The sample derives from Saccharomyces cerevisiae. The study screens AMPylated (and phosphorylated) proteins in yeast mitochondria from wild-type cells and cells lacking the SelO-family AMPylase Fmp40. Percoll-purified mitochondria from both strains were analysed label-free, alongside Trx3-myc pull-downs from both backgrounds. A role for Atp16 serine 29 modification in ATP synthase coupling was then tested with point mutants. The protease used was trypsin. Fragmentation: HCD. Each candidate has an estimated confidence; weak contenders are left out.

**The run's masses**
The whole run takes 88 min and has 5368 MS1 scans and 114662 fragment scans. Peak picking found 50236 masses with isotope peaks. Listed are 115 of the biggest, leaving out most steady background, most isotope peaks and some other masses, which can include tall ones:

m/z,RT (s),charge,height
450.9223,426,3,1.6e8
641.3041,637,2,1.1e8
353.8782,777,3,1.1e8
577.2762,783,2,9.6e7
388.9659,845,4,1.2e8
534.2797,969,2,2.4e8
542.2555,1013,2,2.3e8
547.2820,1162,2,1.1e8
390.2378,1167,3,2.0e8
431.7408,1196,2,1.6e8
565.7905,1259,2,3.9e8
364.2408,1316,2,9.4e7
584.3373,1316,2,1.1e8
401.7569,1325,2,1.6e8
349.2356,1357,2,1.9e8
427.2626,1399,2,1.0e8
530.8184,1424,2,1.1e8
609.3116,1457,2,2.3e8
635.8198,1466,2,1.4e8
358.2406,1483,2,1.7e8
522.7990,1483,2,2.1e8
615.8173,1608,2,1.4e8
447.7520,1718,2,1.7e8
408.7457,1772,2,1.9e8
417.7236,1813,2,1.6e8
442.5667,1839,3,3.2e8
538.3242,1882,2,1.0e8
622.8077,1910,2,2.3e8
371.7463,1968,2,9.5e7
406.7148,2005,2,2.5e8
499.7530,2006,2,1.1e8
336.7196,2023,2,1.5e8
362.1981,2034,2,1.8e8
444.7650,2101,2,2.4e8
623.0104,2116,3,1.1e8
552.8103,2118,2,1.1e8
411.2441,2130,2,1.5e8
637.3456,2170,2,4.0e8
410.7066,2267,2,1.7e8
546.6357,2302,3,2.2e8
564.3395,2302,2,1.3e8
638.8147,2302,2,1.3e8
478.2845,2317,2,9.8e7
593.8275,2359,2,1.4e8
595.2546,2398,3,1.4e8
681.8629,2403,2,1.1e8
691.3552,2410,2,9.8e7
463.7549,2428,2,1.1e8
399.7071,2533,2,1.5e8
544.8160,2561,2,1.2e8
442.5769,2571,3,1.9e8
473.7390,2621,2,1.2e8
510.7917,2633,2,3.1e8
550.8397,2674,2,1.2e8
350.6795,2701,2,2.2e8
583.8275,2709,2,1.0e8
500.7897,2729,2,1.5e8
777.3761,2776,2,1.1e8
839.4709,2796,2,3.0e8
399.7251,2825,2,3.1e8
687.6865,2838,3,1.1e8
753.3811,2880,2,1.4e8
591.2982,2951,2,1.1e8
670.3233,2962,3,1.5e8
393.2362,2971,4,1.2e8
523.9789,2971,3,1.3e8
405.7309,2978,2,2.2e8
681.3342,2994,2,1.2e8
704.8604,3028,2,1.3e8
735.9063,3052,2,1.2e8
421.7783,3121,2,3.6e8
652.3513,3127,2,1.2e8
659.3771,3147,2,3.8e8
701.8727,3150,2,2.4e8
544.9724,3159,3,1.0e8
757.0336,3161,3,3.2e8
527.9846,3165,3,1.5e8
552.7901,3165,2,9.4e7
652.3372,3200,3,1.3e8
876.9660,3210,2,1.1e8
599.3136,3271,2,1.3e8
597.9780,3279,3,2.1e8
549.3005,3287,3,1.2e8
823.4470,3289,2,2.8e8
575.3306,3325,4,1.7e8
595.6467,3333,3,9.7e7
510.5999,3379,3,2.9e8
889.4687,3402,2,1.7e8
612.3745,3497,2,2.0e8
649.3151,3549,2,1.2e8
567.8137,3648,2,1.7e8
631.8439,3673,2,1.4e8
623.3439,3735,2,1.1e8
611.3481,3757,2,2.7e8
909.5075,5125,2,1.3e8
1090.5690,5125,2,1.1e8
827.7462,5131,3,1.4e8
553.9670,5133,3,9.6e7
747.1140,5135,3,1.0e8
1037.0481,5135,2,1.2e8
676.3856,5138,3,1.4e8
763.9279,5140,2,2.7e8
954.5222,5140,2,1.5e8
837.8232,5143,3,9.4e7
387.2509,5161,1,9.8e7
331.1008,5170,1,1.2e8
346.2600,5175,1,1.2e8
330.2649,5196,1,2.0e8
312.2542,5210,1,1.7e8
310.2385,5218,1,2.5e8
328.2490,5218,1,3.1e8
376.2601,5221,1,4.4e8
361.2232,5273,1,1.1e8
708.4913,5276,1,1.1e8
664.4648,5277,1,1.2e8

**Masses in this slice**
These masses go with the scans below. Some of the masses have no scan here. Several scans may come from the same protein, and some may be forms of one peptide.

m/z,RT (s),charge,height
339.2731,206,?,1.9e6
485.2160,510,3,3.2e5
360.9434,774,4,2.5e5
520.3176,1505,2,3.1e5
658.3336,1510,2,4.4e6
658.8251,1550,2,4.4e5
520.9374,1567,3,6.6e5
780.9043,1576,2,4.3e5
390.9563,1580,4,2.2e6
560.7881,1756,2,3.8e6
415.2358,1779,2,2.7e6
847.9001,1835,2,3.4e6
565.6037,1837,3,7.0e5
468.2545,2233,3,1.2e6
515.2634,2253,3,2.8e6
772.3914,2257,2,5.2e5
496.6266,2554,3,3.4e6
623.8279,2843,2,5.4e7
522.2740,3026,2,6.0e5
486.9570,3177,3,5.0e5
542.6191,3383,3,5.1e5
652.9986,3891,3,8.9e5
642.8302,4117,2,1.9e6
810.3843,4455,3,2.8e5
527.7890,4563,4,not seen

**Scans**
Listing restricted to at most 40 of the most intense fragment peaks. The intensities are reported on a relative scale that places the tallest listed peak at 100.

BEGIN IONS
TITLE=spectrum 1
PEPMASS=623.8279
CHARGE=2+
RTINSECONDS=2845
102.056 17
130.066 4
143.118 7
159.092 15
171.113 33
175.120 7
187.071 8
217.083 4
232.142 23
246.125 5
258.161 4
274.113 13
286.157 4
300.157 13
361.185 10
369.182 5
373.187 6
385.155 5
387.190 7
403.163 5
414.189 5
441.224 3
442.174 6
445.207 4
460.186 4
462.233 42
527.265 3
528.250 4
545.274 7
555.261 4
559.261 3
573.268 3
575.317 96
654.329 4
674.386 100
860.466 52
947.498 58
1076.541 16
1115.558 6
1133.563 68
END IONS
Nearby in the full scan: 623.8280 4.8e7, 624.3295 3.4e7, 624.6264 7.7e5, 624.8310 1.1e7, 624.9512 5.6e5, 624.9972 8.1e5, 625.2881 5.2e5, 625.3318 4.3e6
Annotated peaks: 674.386 y6, 575.317 y5, 1133.563 y10, 947.498 y8, 860.466 y7, 462.233 y4, 171.113 b2, 232.142 y2, 102.056 immonium E, 1076.541 y9, 159.092 immonium W, 300.157 b3, 361.185 y3, 187.071 internal GE, 143.118 a2, 545.274 a5, 175.120 y1, 387.190 b4, 373.187 internal SWV, 1115.558 y10-H2O, 369.182 b4-H2O, 385.155 internal ESW-H2O, 403.163 internal ESW, 445.207 y4-NH3, 217.083 internal ES, 258.161 internal WV-CO, 460.186 internal GESW, 654.329 b6-H2O, 555.261 b5-H2O, 286.157 internal WV, 573.268 b5
Call: IGESWVITEGR [high, 99%]
Source protein: Cytochrome c oxidase subunit 26, mitochondrial (COX26, Q2V2P9)

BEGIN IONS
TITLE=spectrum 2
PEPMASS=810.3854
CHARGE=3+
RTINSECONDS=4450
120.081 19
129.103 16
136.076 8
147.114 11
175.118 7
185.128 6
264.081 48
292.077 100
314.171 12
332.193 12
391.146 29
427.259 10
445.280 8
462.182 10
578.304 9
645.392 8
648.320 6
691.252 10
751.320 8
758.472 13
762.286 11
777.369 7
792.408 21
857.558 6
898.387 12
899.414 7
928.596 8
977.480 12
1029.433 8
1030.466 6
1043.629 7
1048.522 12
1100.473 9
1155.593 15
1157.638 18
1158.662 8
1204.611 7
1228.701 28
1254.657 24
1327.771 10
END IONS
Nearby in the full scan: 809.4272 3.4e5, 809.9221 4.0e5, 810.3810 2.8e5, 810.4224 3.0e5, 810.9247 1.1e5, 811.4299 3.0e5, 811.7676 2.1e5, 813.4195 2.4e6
Annotated peaks: 120.081 immonium F, 898.387 y7, 1100.473 y9, 751.320 y6, 1029.433 y8, 175.118 y1
Call: IGNNQLNKNPSFAMFWDSMGR via the M+2 peak [very low, 30%]; IGNN(deam)QLNKNPSFAMFWDSMGR via the M+1 peak [very low, 15%]; IGN(deam)NQLNKNPSFAMFWDSMGR via the M+1 peak [very low, 15%]; IGNNQLNKN(deam)PSFAMFWDSMGR via the M+1 peak [very low, 15%]; none of these [very low, 25%]
The 1 Da shift has two readings: isotope or deamidation.
Source protein: RNA-binding protein RMD9, mitochondrial (RMD9, P53140), if the peptide is right

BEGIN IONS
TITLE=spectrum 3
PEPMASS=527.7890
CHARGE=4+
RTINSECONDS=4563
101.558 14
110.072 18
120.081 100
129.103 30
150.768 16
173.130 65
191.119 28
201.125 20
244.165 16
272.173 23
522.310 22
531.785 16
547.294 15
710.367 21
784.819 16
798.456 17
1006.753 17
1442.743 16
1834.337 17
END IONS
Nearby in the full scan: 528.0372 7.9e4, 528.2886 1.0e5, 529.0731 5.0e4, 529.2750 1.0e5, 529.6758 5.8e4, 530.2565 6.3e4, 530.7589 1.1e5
Annotated peaks: 120.081 immonium F, 173.130 a2, 522.310 y4, 710.367 y11(2+), 201.125 b2, 110.072 immonium H, 798.456 y6, 531.785 y8(2+)
Call: SIIDFIDKNYTLYHIPR [fairly high, 90%]
Source protein: RNA-binding protein RMD9, mitochondrial (RMD9, P53140)

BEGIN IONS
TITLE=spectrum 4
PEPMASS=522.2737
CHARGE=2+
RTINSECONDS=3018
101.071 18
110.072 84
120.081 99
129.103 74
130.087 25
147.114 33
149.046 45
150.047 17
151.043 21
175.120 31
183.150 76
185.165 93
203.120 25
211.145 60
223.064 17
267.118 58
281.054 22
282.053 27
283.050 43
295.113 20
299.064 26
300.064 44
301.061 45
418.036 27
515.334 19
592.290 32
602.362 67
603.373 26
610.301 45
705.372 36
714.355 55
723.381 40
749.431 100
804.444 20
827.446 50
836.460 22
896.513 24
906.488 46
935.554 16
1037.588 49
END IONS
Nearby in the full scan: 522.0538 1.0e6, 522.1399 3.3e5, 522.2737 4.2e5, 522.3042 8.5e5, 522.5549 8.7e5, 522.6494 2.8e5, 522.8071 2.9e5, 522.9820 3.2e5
Annotated peaks: 749.431 y6, 120.081 immonium F, 602.362 y5, 267.118 a2, 175.120 y1, 896.513 y7, 295.113 b2, 515.334 y4, 101.071 immonium Q
Call: M(ox)FFSQVLR [high, 99%]
Source protein: Cytochrome c oxidase subunit 26, mitochondrial (COX26, Q2V2P9)

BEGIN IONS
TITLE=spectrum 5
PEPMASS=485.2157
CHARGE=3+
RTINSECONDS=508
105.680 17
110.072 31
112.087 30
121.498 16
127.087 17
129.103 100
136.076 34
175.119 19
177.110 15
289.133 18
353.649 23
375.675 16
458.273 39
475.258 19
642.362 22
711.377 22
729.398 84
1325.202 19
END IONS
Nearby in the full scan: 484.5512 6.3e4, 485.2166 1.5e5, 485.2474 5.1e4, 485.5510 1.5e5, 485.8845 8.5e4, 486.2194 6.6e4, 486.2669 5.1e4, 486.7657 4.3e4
Annotated peaks: nothing assigned
Call: not identified

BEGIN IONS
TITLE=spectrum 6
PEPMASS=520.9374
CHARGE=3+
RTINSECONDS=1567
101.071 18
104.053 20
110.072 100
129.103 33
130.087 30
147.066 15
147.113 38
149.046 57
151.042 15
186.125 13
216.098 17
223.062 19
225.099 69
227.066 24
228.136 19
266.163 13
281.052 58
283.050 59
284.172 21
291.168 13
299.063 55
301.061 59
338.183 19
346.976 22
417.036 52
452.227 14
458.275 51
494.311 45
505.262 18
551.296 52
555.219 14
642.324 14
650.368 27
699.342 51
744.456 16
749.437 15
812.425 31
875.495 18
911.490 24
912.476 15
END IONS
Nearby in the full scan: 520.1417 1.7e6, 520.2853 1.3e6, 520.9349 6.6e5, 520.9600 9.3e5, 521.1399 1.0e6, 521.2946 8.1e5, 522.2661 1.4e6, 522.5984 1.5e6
Annotated peaks: 110.072 immonium H, 699.342 b13-NH3(2+), 494.311 y4, 147.113 y1, 129.103 y1-H2O, 130.087 y1-NH3, 227.066 b2-NH3, 284.172 y2, 104.053 immonium M, 101.071 a1, 875.495 y7, 216.098 a2, 744.456 y6, 555.219 b6-H2O, 266.163 y2-H2O
Call: QDGGTNLMLHPLHK [fairly high, 90%]
Source protein: Oxaloacetate tautomerase FMP41, mitochondrial (FMP41, P53889)

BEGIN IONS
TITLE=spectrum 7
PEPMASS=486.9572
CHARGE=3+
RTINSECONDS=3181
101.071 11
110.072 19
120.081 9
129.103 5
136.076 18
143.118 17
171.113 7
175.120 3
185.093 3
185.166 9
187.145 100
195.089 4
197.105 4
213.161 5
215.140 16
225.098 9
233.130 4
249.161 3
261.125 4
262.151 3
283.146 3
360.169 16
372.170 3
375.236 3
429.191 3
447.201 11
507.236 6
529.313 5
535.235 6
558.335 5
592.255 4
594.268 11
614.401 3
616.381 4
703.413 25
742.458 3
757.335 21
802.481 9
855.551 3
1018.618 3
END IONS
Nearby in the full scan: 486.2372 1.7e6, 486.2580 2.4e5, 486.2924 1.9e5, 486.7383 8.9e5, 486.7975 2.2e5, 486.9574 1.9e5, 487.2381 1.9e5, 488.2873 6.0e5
Annotated peaks: 136.076 immonium Y, 101.071 immonium Q, 185.166 a2, 558.335 y9(2+), 213.161 b2, 1018.618 y8, 614.401 y5, 855.551 y7, 742.458 y6, 175.120 y1
Call: VIMPYLQLTKPR [fairly high, 90%]
Source protein: Protoheme IX farnesyltransferase, mitochondrial (COX10, P21592)

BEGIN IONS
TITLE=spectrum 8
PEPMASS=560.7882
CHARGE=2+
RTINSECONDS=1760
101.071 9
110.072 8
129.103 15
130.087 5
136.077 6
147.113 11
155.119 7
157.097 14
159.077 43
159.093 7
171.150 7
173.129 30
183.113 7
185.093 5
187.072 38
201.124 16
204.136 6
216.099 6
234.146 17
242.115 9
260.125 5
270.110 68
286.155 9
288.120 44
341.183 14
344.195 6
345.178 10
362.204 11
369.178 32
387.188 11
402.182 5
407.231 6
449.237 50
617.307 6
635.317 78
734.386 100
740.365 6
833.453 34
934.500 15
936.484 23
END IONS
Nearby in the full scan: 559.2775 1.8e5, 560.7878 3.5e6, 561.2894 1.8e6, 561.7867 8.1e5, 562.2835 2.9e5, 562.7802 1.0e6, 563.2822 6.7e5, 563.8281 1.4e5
Annotated peaks: 734.386 y6, 635.317 y5, 270.110 b3-H2O, 449.237 y4, 288.120 b3, 159.077 a2, 187.072 b2, 833.453 y7, 369.178 b4-H2O, 173.129 internal TV-CO, 234.146 y2, 201.124 internal TV, 129.103 y1-H2O, 934.500 y8, 387.188 b4, 147.113 y1, 362.204 y3, 345.178 y3-NH3, 101.071 immonium Q, 286.155 internal VW, 183.113 internal TV-H2O, 159.093 immonium W, 617.307 y5-H2O, 216.099 internal SQ, 344.195 y3-H2O, 130.087 y1-NH3, 260.125 a3
Call: DATVVWSQSK [high, 99%]
Source protein: RNA-binding protein RMD9, mitochondrial (RMD9, P53140)

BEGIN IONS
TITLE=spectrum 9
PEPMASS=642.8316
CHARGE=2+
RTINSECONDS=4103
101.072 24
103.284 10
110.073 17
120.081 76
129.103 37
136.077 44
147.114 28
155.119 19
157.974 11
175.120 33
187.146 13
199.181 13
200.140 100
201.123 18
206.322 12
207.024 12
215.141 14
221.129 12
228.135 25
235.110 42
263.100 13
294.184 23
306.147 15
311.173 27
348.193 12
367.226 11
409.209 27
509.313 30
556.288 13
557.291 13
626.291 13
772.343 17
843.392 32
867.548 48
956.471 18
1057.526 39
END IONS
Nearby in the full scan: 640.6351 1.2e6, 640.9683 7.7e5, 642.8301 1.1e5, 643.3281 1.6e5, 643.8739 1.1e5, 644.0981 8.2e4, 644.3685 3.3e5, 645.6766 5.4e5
Annotated peaks: 200.140 a2, 120.081 immonium F, 235.110 internal SF, 1057.526 y9, 129.103 y1-H2O, 843.392 y7, 147.114 y1, 311.173 b3-H2O, 409.209 y3, 228.135 b2, 956.471 y8, 772.343 y6, 215.141 internal LT, 187.146 internal LT-CO, 556.288 y4, 626.291 y5-NH3
Call: NLTLAESFFDK [high, 99%]
Source protein: RNA-binding protein RMD9, mitochondrial (RMD9, P53140)

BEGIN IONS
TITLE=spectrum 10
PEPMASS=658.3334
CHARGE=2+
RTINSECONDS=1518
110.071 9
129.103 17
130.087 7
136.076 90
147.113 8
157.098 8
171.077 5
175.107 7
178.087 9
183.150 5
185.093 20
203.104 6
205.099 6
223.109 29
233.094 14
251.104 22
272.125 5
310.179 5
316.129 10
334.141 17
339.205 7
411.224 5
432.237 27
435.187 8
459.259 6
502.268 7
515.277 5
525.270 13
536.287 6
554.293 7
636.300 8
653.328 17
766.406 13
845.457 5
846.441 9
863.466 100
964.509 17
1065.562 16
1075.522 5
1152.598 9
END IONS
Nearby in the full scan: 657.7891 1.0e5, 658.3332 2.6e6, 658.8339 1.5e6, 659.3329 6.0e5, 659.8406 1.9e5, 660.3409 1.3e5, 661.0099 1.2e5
Annotated peaks: 863.466 y7, 136.076 immonium Y, 223.109 a2, 432.237 y7(2+), 251.104 b2, 185.093 internal TT-H2O, 653.328 y5, 964.509 y8, 129.103 y1-H2O, 334.141 b3-H2O, 1065.562 y9, 233.094 b2-H2O, 525.270 y4, 766.406 y6, 1152.598 y10, 846.441 y7-NH3, 147.113 y1, 435.187 b4-H2O, 636.300 y5-NH3, 339.205 internal PLQ, 175.107 internal TT-CO, 130.087 y1-NH3, 554.293 internal PLQNT, 203.104 internal TT, 310.179 y2, 411.224 y3, 845.457 y7-H2O
Call: YSTTPLQNTYK [high, 99%]
Source protein: RNA-binding protein RMD9, mitochondrial (RMD9, P53140)

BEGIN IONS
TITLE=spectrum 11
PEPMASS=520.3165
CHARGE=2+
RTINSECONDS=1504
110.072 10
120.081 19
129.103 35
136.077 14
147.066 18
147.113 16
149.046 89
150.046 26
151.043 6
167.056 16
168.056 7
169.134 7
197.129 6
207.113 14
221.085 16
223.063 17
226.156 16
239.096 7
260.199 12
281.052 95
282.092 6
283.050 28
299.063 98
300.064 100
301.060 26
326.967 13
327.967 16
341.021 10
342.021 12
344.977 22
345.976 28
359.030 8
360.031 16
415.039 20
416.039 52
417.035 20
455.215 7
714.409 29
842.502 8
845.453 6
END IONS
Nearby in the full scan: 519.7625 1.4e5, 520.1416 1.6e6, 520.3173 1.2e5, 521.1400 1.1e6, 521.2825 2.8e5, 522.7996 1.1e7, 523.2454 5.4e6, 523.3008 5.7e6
Annotated peaks: 129.103 y1-H2O, 714.409 y6, 147.113 y1, 260.199 y2, 842.502 y7, 169.134 a2, 197.129 b2
Call: VPKPLEDLK via the M+1 peak [medium, 70%]; none of these [very low, 30%]
Source protein: RNA-binding protein RMD9, mitochondrial (RMD9, P53140) (or a close relative), if the peptide is right

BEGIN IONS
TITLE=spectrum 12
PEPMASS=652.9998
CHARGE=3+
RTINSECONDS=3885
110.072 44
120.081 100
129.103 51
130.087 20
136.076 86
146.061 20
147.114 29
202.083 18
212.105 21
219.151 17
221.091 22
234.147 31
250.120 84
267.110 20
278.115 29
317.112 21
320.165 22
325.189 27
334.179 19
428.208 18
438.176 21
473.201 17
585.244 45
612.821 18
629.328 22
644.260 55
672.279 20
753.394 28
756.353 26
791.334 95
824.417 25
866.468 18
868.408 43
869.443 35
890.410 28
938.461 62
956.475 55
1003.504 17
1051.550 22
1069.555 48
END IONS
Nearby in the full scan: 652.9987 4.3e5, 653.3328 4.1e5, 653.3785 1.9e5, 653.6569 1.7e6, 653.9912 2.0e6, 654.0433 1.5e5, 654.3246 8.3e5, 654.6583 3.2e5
Annotated peaks: 120.081 immonium F, 136.076 immonium Y, 250.120 a2, 129.103 y1-H2O, 110.072 immonium H, 234.147 y2, 147.114 y1, 278.115 b2, 130.087 y1-NH3, 334.179 internal GYL, 866.468 y8
Call: NYGYLIETHLSFIGDSK [fairly high, 90%]
Source protein: RNA-binding protein RMD9, mitochondrial (RMD9, P53140)

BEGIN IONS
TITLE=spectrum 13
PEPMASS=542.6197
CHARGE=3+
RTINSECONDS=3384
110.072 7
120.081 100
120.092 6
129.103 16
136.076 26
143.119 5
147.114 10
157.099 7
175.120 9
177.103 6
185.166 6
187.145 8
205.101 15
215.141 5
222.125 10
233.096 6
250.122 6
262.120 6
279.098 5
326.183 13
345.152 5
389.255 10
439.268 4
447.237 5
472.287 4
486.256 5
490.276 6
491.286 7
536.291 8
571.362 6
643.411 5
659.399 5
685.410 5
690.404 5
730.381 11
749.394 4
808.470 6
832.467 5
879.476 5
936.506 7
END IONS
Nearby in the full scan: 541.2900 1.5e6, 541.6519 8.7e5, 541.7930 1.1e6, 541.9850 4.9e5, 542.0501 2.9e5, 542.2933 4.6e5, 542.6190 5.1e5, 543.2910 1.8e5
Annotated peaks: 120.081 immonium F, 730.381 b6, 389.255 y3, 175.120 y1, 536.291 y4, 571.362 y5-CH4SO, 486.256 b4, 749.394 y6
Call: KIDEPFFNVM(ox)LTR [high, 99%]
Source protein: RNA-binding protein RMD9, mitochondrial (RMD9, P53140)
Another precursor seems to contribute: FGGYVINWK (2+, m/z 542.29): 147.114 y1, 262.120 b3, 447.237 y3, 879.476 y7, 936.506 y8

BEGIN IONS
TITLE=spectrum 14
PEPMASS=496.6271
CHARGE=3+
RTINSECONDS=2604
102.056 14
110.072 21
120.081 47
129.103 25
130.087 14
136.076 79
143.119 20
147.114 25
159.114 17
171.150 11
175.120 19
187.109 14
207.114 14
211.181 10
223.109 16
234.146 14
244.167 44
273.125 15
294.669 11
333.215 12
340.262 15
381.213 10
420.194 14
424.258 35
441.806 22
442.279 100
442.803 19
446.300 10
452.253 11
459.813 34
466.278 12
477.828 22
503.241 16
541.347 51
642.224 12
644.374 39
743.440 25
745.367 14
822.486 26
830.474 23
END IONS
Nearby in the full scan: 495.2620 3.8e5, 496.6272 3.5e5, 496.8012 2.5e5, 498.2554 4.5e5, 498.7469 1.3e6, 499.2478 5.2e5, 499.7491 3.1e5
Annotated peaks: 147.114 y1, 129.103 y1-H2O, 110.072 immonium H, 503.241 b4, 130.087 y1-NH3, 102.056 immonium E, 234.146 y2, 745.367 b6, 333.215 y3, 446.300 y4
Call: VHHEIELALIVSK [fairly high, 90%]
Source protein: Oxaloacetate tautomerase FMP41, mitochondrial (FMP41, P53889)

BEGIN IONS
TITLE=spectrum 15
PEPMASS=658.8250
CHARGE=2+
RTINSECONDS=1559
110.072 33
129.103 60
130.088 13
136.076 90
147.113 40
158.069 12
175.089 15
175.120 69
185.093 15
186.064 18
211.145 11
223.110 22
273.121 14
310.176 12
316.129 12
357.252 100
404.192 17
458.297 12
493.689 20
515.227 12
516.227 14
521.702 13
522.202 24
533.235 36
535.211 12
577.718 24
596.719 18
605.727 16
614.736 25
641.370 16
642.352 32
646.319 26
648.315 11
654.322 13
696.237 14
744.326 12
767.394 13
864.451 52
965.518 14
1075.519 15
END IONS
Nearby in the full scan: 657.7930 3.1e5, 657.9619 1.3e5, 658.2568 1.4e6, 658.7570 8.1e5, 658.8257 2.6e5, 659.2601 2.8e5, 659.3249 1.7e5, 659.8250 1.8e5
Relative to scan 10, this peptide measures about 0.98 Da heavier. Shared peaks include scan 10's y1 and y2. Shifted by that mass: that scan's y5 to 654.322, y6 to 767.394, y7 to 864.451.
Annotated peaks: 136.076 immonium Y, 129.103 y1-H2O, 864.451 y7, 147.113 y1, 223.110 a2, 654.322 y5, 130.088 y1-NH3, 767.394 y6, 310.176 y2
Call: YSTTPLQN(deam)TYK [fairly high, 85%]; YSTTPLQ(deam)NTYK [very low, 15%]
The site of the modification is ambiguous.
Source protein: RNA-binding protein RMD9, mitochondrial (RMD9, P53140)

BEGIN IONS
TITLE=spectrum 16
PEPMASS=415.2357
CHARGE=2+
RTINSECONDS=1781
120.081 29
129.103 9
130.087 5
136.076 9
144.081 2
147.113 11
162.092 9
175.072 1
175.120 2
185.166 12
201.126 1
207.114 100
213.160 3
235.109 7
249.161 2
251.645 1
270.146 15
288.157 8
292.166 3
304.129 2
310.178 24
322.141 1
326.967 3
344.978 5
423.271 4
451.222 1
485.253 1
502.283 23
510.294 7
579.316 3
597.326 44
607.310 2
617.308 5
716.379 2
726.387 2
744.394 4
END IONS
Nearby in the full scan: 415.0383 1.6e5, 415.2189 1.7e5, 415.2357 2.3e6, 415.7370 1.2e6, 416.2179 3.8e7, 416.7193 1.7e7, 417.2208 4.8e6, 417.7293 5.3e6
Annotated peaks: 310.178 b3-H2O, 502.283 y4, 185.166 a2, 617.308 y5, 213.160 b2, 175.120 y1, 716.379 y6, 251.645 y4(2+), 485.253 y4-NH3
Call: LVDPMVR [high, 99%]
Source protein: Protoheme IX farnesyltransferase, mitochondrial (COX10, P21592)
Another precursor seems to contribute: SFSSLYK (2+, m/z 416.22): 147.113 y1, 235.109 b2, 322.141 b3, 510.294 y4, 597.326 y5, 744.394 y6

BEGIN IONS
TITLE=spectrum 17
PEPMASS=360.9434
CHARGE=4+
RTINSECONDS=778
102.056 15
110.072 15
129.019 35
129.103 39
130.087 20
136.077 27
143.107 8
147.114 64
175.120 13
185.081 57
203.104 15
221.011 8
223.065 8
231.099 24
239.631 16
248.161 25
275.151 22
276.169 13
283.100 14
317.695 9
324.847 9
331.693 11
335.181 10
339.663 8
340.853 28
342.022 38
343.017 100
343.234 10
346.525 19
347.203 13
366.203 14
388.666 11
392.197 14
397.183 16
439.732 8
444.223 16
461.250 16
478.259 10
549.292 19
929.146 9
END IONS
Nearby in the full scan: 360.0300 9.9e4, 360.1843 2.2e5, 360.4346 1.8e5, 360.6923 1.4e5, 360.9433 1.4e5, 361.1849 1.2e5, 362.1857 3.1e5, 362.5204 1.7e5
Annotated peaks: 147.114 y1, 129.103 y1-H2O, 275.151 b5(2+), 130.087 y1-NH3, 549.292 b5, 239.631 b4(2+), 110.072 immonium H, 102.056 immonium E, 366.203 b7-H2O(2+), 392.197 y3, 331.693 b6(2+), 478.259 b4, 439.732 b8(2+)
Call: RPSHAISEGLNMK via the M+1 peak [high, 99%]
Source protein: Protoheme IX farnesyltransferase, mitochondrial (COX10, P21592)

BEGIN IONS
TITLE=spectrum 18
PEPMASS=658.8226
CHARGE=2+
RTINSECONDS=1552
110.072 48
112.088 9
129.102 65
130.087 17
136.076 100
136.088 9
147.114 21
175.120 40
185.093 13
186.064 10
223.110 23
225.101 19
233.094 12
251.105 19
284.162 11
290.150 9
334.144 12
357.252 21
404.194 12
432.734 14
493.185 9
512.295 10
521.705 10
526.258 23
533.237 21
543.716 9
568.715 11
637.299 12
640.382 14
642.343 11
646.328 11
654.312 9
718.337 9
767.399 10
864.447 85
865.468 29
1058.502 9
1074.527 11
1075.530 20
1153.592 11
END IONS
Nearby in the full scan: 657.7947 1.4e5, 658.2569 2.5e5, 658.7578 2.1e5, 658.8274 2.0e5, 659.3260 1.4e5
The same precursor as scan 15 and at about the same time. The peaks in common include scan 15's y1, y5, y6 and y7.
Annotated peaks: 136.076 immonium Y, 864.447 y7, 129.102 y1-H2O, 223.110 a2, 526.258 y4, 147.114 y1, 251.105 b2, 130.087 y1-NH3, 432.734 y7(2+), 637.299 y5-NH3, 334.144 b3-H2O, 233.094 b2-H2O, 1153.592 y10, 767.399 y6, 654.312 y5
Call: YSTTPLQN(deam)TYK [fairly high, 90%]
Source protein: RNA-binding protein RMD9, mitochondrial (RMD9, P53140)

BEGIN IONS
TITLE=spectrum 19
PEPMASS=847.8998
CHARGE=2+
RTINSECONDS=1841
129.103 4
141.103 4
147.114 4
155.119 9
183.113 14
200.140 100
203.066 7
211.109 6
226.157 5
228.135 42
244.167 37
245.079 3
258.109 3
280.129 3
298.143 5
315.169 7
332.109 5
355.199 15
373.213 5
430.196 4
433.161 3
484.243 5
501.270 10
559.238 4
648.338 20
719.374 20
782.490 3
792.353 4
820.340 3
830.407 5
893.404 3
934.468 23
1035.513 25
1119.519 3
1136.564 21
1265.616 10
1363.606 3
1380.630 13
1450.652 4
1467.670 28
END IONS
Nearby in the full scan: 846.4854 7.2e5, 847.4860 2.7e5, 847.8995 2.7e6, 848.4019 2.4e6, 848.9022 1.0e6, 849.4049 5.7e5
Annotated peaks: 200.140 a2, 228.135 b2, 244.167 y2, 1467.670 y13, 1035.513 y9, 934.468 y8, 1136.564 y10, 719.374 y6, 648.338 y5, 355.199 y3-H2O, 1380.630 y12, 501.270 y4, 1265.616 y11, 315.169 b3, 203.066 internal SD, 211.109 b2-NH3, 373.213 y3, 830.407 y7-NH3, 332.109 internal SDE, 226.157 y2-H2O, 298.143 b3-NH3, 484.243 y4-NH3, 1450.652 y13-NH3, 430.196 b4, 129.103 y1-H2O, 147.114 y1, 559.238 b5, 433.161 internal SDET, 258.109 internal QE, 245.079 internal DE, 1363.606 y12-NH3
Call: NLSDETTSQAFQEPK [high, 99%]
Source protein: RNA-binding protein RMD9, mitochondrial (RMD9, P53140)

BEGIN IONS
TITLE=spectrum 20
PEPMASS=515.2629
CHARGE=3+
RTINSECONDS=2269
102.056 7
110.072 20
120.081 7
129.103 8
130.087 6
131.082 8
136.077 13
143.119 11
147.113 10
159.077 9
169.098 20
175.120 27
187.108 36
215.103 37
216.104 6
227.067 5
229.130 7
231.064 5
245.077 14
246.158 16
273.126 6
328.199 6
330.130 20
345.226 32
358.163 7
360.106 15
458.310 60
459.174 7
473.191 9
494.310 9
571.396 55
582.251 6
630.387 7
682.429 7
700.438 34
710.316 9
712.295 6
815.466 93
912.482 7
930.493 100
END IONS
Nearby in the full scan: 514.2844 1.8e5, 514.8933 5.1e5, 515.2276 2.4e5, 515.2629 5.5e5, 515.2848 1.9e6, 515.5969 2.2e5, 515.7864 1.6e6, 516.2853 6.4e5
Annotated peaks: 110.072 immonium H, 147.113 y1, 494.310 y4, 129.103 y1-H2O, 130.087 y1-NH3, 227.067 b2
Call: (pyro)-QDGGTNLMLHPLHK [low, 60%]; none of these [low, 40%]
Source protein: Oxaloacetate tautomerase FMP41, mitochondrial (FMP41, P53889), if the peptide is right

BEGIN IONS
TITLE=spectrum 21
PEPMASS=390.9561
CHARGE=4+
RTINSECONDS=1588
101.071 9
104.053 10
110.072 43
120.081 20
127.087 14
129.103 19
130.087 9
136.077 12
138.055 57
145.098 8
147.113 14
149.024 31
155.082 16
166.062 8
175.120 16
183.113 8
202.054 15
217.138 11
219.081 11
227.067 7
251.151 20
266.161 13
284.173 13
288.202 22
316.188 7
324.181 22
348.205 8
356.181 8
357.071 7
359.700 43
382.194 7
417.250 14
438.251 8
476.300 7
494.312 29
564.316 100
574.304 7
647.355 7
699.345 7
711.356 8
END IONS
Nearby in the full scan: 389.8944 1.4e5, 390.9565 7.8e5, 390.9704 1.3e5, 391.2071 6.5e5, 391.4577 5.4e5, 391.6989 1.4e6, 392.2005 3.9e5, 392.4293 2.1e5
Same neutral mass as scan 6, in a different charge state and at about the same time. Shared peaks include that scan's y1, y2 and y4.
Annotated peaks: 110.072 immonium H, 494.312 y4, 129.103 y1-H2O, 147.113 y1, 266.161 y2-H2O, 284.173 y2, 104.053 immonium M, 130.087 y1-NH3, 101.071 a1, 438.251 y7(2+), 348.205 internal LHP, 476.300 y4-H2O, 316.188 y5(2+), 382.194 internal MLH, 227.067 b2-NH3
Call: QDGGTNLMLHPLHK [fairly high, 90%]
Source protein: Oxaloacetate tautomerase FMP41, mitochondrial (FMP41, P53889)

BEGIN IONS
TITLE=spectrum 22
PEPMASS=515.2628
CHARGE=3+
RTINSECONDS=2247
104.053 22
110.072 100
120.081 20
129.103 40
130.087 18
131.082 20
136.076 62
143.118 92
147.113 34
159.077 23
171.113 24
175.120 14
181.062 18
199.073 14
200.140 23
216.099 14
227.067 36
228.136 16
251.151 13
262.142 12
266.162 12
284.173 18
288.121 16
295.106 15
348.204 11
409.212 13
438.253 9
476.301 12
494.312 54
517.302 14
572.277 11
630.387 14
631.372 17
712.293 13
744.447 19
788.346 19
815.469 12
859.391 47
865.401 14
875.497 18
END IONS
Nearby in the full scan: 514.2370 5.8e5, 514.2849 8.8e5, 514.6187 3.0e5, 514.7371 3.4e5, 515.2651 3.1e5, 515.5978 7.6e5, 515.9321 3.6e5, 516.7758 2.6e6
Compared with scan 6, this peptide measures about 17.02 Da lighter. The peaks in common include scan 6's y1, y2, y4, y6 and y7.
Annotated peaks: 110.072 immonium H, 494.312 y4, 129.103 y1-H2O, 227.067 b2, 147.113 y1, 104.053 immonium M, 744.447 y6, 284.173 y2, 130.087 y1-NH3, 875.497 y7, 631.372 y5, 216.099 internal GGT, 199.073 a2, 476.301 y4-H2O, 266.162 y2-H2O, 348.204 internal LHP, 438.253 y7(2+)
Call: (pyro)-QDGGTNLMLHPLHK [high, 99%]
Source protein: Oxaloacetate tautomerase FMP41, mitochondrial (FMP41, P53889)
Another precursor seems to contribute: GIASEYFDK (2+, m/z 515.25): 171.113 b2, 262.142 y2, 409.212 y3, 572.277 y4, 788.346 y6, 859.391 y7

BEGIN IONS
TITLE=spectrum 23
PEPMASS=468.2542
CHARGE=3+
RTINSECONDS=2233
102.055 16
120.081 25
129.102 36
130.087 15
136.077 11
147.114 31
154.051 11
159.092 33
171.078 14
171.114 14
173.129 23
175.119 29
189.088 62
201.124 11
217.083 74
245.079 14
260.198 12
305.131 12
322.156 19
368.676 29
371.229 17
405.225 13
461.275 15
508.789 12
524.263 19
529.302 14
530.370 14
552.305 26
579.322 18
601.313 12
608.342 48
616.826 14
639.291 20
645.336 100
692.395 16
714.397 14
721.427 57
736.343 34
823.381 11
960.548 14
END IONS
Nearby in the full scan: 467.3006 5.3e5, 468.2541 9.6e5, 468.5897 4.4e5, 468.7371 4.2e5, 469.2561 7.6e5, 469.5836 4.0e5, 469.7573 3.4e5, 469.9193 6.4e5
Annotated peaks: 645.336 y11(2+), 159.092 immonium W, 175.119 y1, 552.305 y9(2+), 102.055 immonium E, 616.826 y10(2+), 714.397 y6-NH3, 171.114 b2, 601.313 y5-NH3, 508.789 y8(2+)
Call: IGESWVITEGRR [fairly high, 90%]
Source protein: Cytochrome c oxidase subunit 26, mitochondrial (COX26, Q2V2P9)

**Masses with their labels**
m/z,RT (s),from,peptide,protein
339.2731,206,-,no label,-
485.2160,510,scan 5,no label,-
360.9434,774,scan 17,RPSHAISEGLNMK via the M+1 peak,COX10
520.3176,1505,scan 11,VPKPLEDLK via the M+1 peak (uncertain),"RMD9 (or a close relative), if the peptide is right"
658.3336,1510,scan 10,YSTTPLQNTYK,RMD9
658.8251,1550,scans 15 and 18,YSTTPLQN(deam)TYK,RMD9
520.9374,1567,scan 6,QDGGTNLMLHPLHK,FMP41
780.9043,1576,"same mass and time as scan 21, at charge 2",QDGGTNLMLHPLHK,FMP41
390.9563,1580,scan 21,QDGGTNLMLHPLHK,FMP41
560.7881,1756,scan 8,DATVVWSQSK,RMD9
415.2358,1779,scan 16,LVDPMVR,COX10
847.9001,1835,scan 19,NLSDETTSQAFQEPK,RMD9
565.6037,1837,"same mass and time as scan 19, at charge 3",NLSDETTSQAFQEPK,RMD9
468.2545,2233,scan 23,IGESWVITEGRR,COX26
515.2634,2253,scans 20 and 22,(pyro)-QDGGTNLMLHPLHK,FMP41
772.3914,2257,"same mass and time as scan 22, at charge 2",(pyro)-QDGGTNLMLHPLHK,FMP41
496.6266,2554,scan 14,VHHEIELALIVSK,FMP41
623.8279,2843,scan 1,IGESWVITEGR,COX26
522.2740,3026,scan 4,M(ox)FFSQVLR,COX26
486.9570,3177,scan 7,VIMPYLQLTKPR,COX10
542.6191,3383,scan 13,KIDEPFFNVM(ox)LTR,RMD9
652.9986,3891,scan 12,NYGYLIETHLSFIGDSK,RMD9
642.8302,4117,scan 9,NLTLAESFFDK,RMD9
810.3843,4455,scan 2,IGNNQLNKNPSFAMFWDSMGR via the M+2 peak (only a guess),"RMD9, if the peptide is right"
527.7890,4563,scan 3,SIIDFIDKNYTLYHIPR,RMD9

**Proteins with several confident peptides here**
- Scans 1, 4 and 23: 3 peptides of Cytochrome c oxidase subunit 26, mitochondrial (COX26, Q2V2P9). These scans cover residues 1-8 and 24-35 of its 66 residues.
- Scans 3, 8, 9, 10, 12, 13, 15, 18 and 19: 7 peptides of RNA-binding protein RMD9, mitochondrial (RMD9, P53140). These scans cover residues 100-110, 239-253, 322-349, 441-453, 461-477 and 529-538 of its 646 residues. Scans 2 and 11 may belong here too.
- Scans 6, 14, 21 and 22: 2 peptides of Oxaloacetate tautomerase FMP41, mitochondrial (FMP41, P53889). These scans cover residues 84-96 and 182-195 of its 259 residues. Scan 20 may belong here too.
- Scans 7, 16 and 17: 3 peptides of Protoheme IX farnesyltransferase, mitochondrial (COX10, P21592). These scans cover residues 117-123, 127-139 and 145-156 of its 462 residues.